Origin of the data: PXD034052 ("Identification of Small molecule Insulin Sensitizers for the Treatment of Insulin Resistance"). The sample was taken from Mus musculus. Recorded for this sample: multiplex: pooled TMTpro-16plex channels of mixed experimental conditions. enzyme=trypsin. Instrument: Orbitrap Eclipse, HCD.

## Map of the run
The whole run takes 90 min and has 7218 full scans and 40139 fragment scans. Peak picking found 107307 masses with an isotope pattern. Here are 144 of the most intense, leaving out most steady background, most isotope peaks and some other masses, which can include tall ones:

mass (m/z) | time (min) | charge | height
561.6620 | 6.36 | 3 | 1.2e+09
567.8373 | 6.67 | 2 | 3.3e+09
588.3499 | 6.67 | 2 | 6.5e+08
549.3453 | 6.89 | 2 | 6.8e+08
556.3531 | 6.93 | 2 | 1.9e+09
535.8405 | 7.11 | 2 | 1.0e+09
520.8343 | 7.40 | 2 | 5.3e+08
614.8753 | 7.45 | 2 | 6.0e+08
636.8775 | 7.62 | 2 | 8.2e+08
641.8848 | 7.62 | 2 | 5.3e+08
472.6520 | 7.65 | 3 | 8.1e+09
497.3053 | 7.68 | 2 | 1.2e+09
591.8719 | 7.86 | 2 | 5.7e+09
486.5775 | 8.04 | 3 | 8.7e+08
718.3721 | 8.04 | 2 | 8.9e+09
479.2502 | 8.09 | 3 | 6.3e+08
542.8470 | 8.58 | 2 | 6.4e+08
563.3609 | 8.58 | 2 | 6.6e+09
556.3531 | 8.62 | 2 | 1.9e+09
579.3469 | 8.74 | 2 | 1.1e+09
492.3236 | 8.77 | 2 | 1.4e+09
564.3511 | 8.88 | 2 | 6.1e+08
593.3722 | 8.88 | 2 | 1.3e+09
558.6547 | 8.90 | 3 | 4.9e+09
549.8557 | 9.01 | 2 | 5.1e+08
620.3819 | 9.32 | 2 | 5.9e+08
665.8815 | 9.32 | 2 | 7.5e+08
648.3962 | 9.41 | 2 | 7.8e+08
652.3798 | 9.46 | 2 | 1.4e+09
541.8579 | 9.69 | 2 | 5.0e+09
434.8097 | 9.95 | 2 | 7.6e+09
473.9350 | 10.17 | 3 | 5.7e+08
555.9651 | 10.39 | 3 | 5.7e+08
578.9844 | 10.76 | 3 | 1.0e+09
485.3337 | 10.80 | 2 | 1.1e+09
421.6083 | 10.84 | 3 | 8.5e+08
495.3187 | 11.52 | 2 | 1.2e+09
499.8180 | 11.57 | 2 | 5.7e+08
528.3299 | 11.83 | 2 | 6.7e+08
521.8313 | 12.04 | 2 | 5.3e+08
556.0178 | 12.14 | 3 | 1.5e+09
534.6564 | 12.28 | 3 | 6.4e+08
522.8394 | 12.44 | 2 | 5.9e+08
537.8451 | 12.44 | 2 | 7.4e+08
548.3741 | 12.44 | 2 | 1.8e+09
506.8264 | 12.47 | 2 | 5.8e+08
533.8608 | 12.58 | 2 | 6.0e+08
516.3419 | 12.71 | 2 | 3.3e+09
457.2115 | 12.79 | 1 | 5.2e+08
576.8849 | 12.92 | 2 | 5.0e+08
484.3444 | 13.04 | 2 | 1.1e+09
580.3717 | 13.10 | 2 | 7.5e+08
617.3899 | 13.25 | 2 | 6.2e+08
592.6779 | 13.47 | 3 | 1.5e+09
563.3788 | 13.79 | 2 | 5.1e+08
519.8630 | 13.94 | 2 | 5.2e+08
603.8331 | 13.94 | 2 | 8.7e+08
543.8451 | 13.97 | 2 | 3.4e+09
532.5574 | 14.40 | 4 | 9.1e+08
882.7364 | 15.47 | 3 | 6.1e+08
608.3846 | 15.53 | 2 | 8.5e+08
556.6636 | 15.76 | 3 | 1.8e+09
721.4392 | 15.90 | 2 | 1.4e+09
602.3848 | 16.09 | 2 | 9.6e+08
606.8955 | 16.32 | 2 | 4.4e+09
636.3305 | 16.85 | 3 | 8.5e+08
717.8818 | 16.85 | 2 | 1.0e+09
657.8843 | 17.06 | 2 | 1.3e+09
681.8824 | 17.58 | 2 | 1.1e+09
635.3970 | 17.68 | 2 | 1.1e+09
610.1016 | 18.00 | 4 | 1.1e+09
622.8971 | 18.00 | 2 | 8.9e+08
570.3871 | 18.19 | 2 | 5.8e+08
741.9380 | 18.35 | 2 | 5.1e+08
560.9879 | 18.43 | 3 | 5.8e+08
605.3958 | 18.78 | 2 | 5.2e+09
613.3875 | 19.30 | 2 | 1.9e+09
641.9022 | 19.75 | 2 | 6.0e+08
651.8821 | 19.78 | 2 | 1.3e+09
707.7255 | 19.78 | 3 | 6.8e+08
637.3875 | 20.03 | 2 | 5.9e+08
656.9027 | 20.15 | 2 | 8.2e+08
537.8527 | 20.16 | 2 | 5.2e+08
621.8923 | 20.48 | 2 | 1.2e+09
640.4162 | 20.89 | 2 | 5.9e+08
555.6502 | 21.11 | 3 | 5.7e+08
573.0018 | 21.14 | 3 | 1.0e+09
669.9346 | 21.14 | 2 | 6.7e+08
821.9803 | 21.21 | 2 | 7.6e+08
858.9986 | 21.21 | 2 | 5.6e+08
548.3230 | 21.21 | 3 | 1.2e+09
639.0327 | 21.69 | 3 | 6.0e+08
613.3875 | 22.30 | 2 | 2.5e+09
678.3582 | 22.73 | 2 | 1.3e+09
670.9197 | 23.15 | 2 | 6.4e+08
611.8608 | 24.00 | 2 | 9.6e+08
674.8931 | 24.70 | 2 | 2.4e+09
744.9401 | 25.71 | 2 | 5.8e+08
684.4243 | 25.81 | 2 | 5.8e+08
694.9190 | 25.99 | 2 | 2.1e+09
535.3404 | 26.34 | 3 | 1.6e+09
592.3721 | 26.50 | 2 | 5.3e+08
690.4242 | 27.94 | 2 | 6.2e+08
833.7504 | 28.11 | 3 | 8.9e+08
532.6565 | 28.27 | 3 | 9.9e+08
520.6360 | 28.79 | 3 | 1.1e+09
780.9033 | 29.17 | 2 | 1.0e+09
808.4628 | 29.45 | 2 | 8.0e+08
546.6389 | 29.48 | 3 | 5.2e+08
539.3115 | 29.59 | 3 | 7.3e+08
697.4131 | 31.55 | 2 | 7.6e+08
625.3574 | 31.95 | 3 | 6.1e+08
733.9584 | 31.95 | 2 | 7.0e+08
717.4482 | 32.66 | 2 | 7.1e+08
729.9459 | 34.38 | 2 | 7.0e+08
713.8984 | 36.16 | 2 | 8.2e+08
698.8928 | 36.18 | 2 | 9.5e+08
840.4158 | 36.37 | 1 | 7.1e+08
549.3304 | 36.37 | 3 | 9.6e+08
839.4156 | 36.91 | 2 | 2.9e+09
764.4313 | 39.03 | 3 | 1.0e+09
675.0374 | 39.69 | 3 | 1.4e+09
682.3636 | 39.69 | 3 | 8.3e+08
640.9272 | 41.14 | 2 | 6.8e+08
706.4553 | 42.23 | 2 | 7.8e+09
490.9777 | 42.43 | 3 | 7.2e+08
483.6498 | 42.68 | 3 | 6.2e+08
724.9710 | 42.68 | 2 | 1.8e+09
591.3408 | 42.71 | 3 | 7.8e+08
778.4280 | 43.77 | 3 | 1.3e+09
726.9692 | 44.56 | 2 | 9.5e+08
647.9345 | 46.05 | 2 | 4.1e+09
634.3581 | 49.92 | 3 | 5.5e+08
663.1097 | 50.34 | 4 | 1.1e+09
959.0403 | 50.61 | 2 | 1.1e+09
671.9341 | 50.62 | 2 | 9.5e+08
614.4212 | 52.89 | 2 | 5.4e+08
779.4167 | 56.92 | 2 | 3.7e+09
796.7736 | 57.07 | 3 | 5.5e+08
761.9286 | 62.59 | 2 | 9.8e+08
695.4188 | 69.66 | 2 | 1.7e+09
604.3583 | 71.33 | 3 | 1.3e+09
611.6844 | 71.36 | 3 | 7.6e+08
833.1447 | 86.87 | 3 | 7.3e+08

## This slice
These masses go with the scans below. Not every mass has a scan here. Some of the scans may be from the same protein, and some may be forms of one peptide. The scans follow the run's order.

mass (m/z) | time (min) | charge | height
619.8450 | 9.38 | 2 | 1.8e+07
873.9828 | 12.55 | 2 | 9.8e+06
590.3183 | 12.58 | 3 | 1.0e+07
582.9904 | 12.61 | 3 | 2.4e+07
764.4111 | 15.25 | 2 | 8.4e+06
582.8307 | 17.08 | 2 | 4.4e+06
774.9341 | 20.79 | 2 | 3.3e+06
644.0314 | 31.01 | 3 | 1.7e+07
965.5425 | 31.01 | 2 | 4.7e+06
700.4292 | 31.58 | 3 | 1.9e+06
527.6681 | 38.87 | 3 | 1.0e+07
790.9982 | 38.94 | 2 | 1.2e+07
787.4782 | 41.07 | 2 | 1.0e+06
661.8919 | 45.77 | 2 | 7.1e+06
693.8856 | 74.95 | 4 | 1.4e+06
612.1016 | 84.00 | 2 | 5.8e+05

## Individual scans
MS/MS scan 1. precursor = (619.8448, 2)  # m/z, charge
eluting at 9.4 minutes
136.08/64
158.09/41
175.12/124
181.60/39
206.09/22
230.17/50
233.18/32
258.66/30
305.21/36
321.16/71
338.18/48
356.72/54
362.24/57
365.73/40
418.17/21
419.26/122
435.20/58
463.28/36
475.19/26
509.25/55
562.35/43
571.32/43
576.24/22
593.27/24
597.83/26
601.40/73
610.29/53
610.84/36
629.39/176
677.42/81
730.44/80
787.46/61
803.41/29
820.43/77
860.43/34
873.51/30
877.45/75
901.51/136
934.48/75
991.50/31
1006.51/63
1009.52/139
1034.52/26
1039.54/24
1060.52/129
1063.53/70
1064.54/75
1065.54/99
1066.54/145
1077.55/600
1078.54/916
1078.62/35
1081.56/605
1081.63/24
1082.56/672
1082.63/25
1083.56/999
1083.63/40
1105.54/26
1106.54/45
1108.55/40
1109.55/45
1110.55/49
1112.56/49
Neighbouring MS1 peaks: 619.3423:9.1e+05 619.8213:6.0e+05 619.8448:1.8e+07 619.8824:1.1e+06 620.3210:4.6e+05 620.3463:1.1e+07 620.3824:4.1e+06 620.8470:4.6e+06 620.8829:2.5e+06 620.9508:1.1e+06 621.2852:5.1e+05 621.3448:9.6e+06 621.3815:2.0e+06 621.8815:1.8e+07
Assigned peaks:
ion	m/z
y1	175.12
y2	338.18
y4	509.25
y5	610.29
y7	820.43
y8	877.45
b1	362.24
b2	419.26
b4	629.39
b5	730.44
b6	787.46
b7	901.51
y1-NH3	158.09
y2-NH3	321.16
y3-NH3	435.20
y5-NH3	593.27
y7-NH3	803.41
y8-NH3	860.43
a4	601.40
a7	873.51
precursor-H2O^2	610.84
immonium Y	136.08
tag ion	305.21
Match: [+304.2071]-GGPLTGNYR
How sure: 99%
Source protein: Carbonic anhydrase 13 (Ca13, Q9D6N1)

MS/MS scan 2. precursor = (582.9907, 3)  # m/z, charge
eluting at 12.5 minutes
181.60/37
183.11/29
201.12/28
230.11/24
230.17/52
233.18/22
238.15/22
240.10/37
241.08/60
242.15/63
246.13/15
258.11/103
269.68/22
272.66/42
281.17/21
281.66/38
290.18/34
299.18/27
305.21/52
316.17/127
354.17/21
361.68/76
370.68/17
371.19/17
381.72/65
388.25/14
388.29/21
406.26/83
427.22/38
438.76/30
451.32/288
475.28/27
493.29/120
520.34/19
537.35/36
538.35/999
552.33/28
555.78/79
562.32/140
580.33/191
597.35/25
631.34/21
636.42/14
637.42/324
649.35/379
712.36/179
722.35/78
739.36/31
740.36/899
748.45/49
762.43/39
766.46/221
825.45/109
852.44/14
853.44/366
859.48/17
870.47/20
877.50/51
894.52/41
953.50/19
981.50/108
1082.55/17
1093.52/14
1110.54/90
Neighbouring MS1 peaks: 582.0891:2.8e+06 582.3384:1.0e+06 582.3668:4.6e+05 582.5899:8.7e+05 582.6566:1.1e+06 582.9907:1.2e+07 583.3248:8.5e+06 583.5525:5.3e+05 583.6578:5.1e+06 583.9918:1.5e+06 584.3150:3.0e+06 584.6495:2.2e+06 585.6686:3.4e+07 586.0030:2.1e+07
Assigned peaks:
ion	m/z
y1	451.32
y2	538.35
y2^2	269.68
y3	637.42
y4	766.46
y5	894.52
b1	406.26
b2	493.29
b3	580.33
b4	740.36
b5	853.44
b6	981.50
b7	1110.54
y2-H2O	520.34
y4-H2O	748.45
y5-NH3	877.50
y5-H2O^2	438.76
b2-H2O	475.28
b3-H2O	562.32
b4-H2O	722.35
b7-NH3	1093.52
a3	552.33
a4	712.36
a5	825.45
a6	953.50
a7	1082.55
QE-CO internal	230.11
QE-H2O internal	240.10
LQ internal	242.15
QE internal	258.11
LQE internal	371.19
tag ion	305.21
Match: [+304.2071]-TSSC[+57.0215]LQEVSK[+304.2071]
How sure: 99%
Source protein: Deoxynucleoside triphosphate triphosphohydrolase SAMHD1 (Samhd1, Q60710)

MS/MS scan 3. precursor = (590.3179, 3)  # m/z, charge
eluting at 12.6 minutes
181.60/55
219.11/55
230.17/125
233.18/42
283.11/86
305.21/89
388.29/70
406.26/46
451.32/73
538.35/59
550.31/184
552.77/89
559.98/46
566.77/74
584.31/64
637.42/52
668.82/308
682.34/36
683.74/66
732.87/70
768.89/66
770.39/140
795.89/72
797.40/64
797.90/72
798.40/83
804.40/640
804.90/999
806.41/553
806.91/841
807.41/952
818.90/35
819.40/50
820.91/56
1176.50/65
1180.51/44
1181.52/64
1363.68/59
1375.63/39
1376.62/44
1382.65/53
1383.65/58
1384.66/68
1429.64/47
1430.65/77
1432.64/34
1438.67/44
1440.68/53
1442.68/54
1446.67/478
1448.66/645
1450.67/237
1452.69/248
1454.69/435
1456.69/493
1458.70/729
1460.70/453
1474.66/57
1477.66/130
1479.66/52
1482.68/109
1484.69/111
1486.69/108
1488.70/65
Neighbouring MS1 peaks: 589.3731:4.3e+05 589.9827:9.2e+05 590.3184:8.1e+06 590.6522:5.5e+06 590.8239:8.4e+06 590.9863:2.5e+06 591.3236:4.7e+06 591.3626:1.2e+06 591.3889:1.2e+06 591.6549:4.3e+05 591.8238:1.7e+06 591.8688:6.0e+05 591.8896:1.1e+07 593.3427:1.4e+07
Assigned peaks: nothing assigned
Match: no reliable match

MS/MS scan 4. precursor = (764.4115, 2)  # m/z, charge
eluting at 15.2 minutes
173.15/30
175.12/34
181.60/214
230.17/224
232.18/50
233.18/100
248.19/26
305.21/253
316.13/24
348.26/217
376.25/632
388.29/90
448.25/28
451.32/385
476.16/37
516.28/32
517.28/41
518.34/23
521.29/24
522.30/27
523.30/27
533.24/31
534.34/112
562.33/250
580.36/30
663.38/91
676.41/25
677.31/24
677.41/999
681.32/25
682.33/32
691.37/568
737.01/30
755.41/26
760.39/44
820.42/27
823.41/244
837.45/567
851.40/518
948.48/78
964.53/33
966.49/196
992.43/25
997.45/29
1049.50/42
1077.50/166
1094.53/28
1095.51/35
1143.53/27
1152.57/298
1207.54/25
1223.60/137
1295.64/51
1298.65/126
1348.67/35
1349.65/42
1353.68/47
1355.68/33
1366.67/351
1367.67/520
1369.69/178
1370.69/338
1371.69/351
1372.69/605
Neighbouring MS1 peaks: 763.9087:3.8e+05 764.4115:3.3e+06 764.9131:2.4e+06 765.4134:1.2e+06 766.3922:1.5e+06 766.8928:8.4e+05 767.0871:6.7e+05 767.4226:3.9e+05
Assigned peaks:
ion	m/z
y1	451.32
y2	580.36
y3	677.41
y4	837.45
y5	966.49
y6	1152.57
b1	376.25
b2	562.33
b3	691.37
b4	851.40
b6	1077.50
y4-NH3	820.42
y5-H2O	948.48
a1	348.26
a2	534.34
a3	663.38
a4	823.41
a6	1049.50
precursor-H2O^2	755.41
WE internal	316.13
WEC[+57.0215] internal	476.16
tag ion	305.21
Match: [+304.2071]-AWEC[+57.0215]PEK[+304.2071]
How sure: 99%
Source protein: (E3-independent) E2 ubiquitin-conjugating enzyme UBE2O (Ube2o, Q6ZPJ3)

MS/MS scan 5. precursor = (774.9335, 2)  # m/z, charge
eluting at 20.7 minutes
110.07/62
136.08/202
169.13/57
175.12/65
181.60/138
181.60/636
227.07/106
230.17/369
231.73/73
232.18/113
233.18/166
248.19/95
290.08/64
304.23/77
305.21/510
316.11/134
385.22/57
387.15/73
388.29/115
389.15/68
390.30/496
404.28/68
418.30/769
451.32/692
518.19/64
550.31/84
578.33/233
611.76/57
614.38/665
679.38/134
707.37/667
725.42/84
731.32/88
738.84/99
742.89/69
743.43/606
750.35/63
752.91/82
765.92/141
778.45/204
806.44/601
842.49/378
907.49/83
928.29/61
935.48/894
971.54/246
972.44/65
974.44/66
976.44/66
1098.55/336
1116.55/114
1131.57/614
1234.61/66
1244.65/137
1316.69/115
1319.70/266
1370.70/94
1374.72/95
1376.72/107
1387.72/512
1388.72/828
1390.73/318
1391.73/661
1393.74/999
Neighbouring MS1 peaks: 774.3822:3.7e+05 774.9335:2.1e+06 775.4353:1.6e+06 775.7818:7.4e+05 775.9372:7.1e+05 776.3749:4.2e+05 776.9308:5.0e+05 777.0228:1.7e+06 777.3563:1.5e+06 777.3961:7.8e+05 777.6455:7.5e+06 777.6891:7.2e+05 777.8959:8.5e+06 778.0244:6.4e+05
Assigned peaks:
ion	m/z
y1	451.32
y2	614.38
y3	743.43
y4	842.49
y5	971.54
y6	1131.57
b1	418.30
b2	578.33
b3	707.37
b4	806.44
b5	935.48
b6	1098.55
y3-H2O	725.42
a1	390.30
a3	679.38
a4	778.45
a5	907.49
precursor-H2O^2	765.92
C[+57.0215]E internal	290.08
C[+57.0215]EV internal	389.15
C[+57.0215]EVE internal	518.19
immonium Y	136.08
tag ion	305.21
Match: [+304.2071]-IC[+57.0215]EVEYK[+304.2071]
How sure: 99%
Source protein: Deoxynucleoside triphosphate triphosphohydrolase SAMHD1 (Samhd1, Q60710)

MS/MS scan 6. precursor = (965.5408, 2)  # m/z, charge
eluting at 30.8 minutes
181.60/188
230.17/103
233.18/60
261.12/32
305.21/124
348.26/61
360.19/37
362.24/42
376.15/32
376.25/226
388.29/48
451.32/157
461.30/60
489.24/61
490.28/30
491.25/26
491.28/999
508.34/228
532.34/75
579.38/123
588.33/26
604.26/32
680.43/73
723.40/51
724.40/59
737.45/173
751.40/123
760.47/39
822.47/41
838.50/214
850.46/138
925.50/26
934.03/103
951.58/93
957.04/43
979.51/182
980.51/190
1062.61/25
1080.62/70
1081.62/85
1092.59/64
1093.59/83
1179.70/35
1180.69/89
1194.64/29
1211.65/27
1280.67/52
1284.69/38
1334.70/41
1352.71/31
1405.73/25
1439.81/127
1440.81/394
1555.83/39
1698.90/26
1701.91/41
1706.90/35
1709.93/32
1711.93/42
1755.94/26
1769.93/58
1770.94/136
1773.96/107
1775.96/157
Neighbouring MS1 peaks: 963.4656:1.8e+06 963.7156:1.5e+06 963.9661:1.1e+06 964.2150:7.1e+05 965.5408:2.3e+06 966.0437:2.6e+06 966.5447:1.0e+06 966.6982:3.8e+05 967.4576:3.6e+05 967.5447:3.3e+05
Assigned peaks:
ion	m/z
y1	451.32
y2	508.34
y3	579.38
y4	680.43
y5	737.45
y6	838.50
y7	951.58
y8	1080.62
y9	1179.70
y11	1439.81
b1	376.25
b2	491.28
b3	588.33
b4	751.40
b5	850.46
b6	979.51
b7	1092.59
y8-H2O	1062.61
a1	348.26
a4	723.40
a5	822.47
precursor-NH3^2	957.04
PY internal	261.12
PYV internal	360.19
DPY internal	376.15
PYVE internal	489.24
tag ion	305.21
b6+i	980.51
y8+i	1081.62
b7+i	1093.59
Match: [+304.2071]-ADPYVEITGTAGK[+304.2071]
How sure: 99%
Source protein: Deoxynucleoside triphosphate triphosphohydrolase SAMHD1 (Samhd1, Q60710)

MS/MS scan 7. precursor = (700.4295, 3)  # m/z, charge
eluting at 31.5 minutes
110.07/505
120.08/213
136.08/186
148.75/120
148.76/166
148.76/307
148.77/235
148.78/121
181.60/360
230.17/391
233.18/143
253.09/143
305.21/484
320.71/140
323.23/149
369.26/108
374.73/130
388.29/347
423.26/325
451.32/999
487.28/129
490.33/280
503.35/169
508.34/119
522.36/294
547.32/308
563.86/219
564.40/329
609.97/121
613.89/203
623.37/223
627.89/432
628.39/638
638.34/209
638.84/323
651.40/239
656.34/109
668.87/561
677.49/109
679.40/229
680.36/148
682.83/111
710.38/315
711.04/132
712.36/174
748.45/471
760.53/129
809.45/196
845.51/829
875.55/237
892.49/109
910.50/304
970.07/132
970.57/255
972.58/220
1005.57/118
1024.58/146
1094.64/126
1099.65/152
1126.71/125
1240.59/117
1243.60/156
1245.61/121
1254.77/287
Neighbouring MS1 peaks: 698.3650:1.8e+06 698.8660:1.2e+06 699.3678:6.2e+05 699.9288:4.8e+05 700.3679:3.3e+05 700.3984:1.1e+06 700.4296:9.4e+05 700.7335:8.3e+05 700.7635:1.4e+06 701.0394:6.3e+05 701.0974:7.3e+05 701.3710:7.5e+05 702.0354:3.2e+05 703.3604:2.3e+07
Assigned peaks:
ion	m/z
y1	451.32
y2	522.36
y3	651.40
y4	748.45
y4^2	374.73
y5	845.51
y5^2	423.26
b1^2	369.26
b3^2	490.33
b4	1126.71
b4^2	563.86
b5	1254.77
b5^2	627.89
immonium F	120.08
tag ion	305.21
b5^2+i	628.39
Match: [+304.2071]-K[+304.2071]IEFQPPEAK[+304.2071]
How sure: 99%
Source protein: (E3-independent) E2 ubiquitin-conjugating enzyme UBE2O (Ube2o, Q6ZPJ3)

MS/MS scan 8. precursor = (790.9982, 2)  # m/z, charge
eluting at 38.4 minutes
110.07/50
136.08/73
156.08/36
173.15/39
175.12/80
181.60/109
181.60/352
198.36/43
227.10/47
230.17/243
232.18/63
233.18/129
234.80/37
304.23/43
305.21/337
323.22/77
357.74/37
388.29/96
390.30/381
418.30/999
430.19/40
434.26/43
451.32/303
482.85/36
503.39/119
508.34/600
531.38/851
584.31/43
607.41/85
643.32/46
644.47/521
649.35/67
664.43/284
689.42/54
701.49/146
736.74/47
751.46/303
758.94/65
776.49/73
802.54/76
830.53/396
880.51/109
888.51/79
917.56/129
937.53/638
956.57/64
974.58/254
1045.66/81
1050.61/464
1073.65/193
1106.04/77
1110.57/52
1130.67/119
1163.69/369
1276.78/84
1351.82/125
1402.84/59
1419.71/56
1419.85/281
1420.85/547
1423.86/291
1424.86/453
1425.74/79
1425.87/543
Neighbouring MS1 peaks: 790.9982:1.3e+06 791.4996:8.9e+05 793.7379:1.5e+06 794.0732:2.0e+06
Assigned peaks:
ion	m/z
y1	451.32
y2	508.34
y3	607.41
y4	664.43
y5	751.46
y6	880.51
y7	937.53
y8	1050.61
y9	1163.69
b1	418.30
b2	531.38
b3	644.47
b4	701.49
b5	830.53
b6	917.56
b7	974.58
b8	1073.65
b9	1130.67
b7-H2O	956.57
a1	390.30
a2	503.39
a5	802.54
a8	1045.66
tag ion	305.21
Match: [+304.2071]-LIIGESGVGK[+304.2071]
How sure: 99%
Source protein: Ras-related protein Rab-18 (Rab18, P35293)

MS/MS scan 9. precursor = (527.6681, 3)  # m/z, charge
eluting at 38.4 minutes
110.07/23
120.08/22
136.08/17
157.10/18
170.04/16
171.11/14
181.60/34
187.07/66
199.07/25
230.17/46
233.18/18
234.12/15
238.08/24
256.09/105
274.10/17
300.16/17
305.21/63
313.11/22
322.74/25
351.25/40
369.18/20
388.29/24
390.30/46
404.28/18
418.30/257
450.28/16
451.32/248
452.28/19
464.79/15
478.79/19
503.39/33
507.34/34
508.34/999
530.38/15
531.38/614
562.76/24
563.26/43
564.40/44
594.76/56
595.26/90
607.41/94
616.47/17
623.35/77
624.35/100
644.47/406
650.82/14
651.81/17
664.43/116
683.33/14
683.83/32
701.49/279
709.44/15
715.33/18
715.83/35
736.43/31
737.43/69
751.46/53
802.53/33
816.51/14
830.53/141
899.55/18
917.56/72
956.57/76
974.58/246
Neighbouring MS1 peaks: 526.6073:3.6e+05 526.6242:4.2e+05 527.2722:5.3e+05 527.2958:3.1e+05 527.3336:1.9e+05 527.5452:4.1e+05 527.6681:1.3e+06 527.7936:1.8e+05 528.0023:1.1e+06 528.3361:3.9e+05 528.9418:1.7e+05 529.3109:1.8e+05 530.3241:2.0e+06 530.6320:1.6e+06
The same neutral mass as scan 8, in a different charge state and at about the same time. The peaks in common include scan 8's b5, b6, b7, y1, y2, y3, y4 and y5.
Assigned peaks:
ion	m/z
y1	451.32
y2	508.34
y3	607.41
y4	664.43
y5	751.46
b1	418.30
b2	531.38
b3	644.47
b4	701.49
b5	830.53
b6	917.56
b7	974.58
b6-H2O	899.55
b7-H2O	956.57
a1	390.30
a2	503.39
a3	616.47
a5	802.53
GV internal	157.10
IG internal	171.11
GE internal	187.07
GES-H2O internal	256.09
GES internal	274.10
IGE internal	300.16
tag ion	305.21
Match: [+304.2071]-LIIGESGVGK[+304.2071]
How sure: 99%
Source protein: Ras-related protein Rab-18 (Rab18, P35293)

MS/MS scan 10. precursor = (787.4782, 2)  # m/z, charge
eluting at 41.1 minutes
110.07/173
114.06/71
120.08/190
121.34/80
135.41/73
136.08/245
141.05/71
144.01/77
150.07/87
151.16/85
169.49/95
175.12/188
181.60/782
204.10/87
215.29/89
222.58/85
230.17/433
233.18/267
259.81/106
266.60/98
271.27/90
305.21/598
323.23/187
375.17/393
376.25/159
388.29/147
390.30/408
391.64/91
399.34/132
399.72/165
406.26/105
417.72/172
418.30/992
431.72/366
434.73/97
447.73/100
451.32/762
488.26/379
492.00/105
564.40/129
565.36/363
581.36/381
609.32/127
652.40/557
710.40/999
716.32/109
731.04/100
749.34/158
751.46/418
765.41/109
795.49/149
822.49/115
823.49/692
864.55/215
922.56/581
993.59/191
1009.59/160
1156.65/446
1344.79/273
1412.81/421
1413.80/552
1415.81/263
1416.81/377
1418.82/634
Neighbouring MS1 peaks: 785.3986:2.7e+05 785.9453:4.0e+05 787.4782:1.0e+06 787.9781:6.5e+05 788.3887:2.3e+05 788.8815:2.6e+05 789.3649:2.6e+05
Assigned peaks:
ion	m/z
y1	451.32
y2	565.36
y3	652.40
y4	751.46
y5	864.55
y6	993.59
y7	1156.65
b1	418.30
b2	581.36
b3	710.40
b4	823.49
b5	922.56
b6	1009.59
a1	390.30
a4	795.49
immonium Y	136.08
tag ion	305.21
Match: [+304.2071]-LYEIVSNK[+304.2071]
How sure: 99%
Source protein: Deoxynucleoside triphosphate triphosphohydrolase SAMHD1 (Samhd1, Q60710)

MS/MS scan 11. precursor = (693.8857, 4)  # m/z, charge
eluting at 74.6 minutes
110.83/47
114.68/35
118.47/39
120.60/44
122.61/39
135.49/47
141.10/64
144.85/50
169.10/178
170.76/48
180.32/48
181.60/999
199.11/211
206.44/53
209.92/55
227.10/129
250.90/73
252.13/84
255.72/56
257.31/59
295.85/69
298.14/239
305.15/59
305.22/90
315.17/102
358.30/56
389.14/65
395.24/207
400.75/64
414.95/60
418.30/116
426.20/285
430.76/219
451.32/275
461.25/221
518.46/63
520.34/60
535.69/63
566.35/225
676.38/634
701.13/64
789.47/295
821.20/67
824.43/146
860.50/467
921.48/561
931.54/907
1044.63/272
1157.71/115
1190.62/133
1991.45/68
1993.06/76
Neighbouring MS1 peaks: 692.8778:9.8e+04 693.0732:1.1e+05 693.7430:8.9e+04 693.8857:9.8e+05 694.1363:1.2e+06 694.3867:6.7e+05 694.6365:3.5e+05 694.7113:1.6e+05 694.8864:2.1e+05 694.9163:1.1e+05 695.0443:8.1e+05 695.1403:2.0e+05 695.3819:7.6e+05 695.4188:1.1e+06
Assigned peaks:
ion	m/z
y1	451.32
y2	566.35
y4	824.43
y5	921.48
y5^2	461.25
y8	1190.62
b1	418.30
b3	676.38
b4	789.47
b5	860.50
b6	931.54
b7	1044.63
b8	1157.71
PA-CO internal	141.10
PA internal	169.10
PT internal	199.11
PE internal	227.10
PAE internal	298.14
PAEQ internal	426.20
tag ion	305.22
Match: [+304.2071]-IEELAAILPAEQPTAPEEDK[+304.2071]
How sure: 99%
Source protein: (E3-independent) E2 ubiquitin-conjugating enzyme UBE2O (Ube2o, Q6ZPJ3)

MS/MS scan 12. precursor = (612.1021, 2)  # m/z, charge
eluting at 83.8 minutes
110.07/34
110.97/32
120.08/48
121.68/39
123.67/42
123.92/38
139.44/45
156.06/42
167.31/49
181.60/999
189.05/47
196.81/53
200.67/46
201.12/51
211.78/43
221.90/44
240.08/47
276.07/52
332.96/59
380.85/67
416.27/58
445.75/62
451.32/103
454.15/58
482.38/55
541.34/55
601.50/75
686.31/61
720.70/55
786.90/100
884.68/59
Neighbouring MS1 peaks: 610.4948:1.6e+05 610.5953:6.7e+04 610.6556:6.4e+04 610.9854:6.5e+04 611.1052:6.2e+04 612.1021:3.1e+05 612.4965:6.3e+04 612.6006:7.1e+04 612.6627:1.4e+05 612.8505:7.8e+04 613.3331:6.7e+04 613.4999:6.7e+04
Assigned peaks: nothing assigned
Match: no reliable match

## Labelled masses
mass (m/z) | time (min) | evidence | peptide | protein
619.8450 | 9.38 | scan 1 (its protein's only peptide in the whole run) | [+304.2071]-GGPLTGNYR | Ca13 (rests on one peptide)
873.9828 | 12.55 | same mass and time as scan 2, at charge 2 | [+304.2071]-TSSC[+57.0215]LQEVSK[+304.2071] | Samhd1
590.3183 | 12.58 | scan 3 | unknown | -
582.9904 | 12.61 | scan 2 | [+304.2071]-TSSC[+57.0215]LQEVSK[+304.2071] | Samhd1
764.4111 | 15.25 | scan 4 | [+304.2071]-AWEC[+57.0215]PEK[+304.2071] | Ube2o
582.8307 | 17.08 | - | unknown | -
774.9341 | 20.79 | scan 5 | [+304.2071]-IC[+57.0215]EVEYK[+304.2071] | Samhd1
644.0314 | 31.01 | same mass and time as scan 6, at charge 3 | [+304.2071]-ADPYVEITGTAGK[+304.2071] | Samhd1
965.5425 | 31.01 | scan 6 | [+304.2071]-ADPYVEITGTAGK[+304.2071] | Samhd1
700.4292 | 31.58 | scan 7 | [+304.2071]-K[+304.2071]IEFQPPEAK[+304.2071] | Ube2o
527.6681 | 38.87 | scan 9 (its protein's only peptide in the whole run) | [+304.2071]-LIIGESGVGK[+304.2071] | Rab18 (rests on one peptide)
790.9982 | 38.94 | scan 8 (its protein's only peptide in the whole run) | [+304.2071]-LIIGESGVGK[+304.2071] | Rab18 (rests on one peptide)
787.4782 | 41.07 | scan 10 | [+304.2071]-LYEIVSNK[+304.2071] | Samhd1
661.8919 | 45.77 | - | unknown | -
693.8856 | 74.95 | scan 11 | [+304.2071]-IEELAAILPAEQPTAPEEDK[+304.2071] | Ube2o
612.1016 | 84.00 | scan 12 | unknown | -

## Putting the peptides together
- Scans 2, 5, 6 and 10: 4 peptides of Deoxynucleoside triphosphate triphosphohydrolase SAMHD1 (Samhd1, Q60710). These scans cover residues 329-336, 372-378, 436-448 and 642-651 of its 658 residues.
- Scans 4, 7 and 11: 3 peptides of (E3-independent) E2 ubiquitin-conjugating enzyme UBE2O (Ube2o, Q6ZPJ3). These scans cover residues 362-368, 750-769 and 940-949 of its 1288 residues.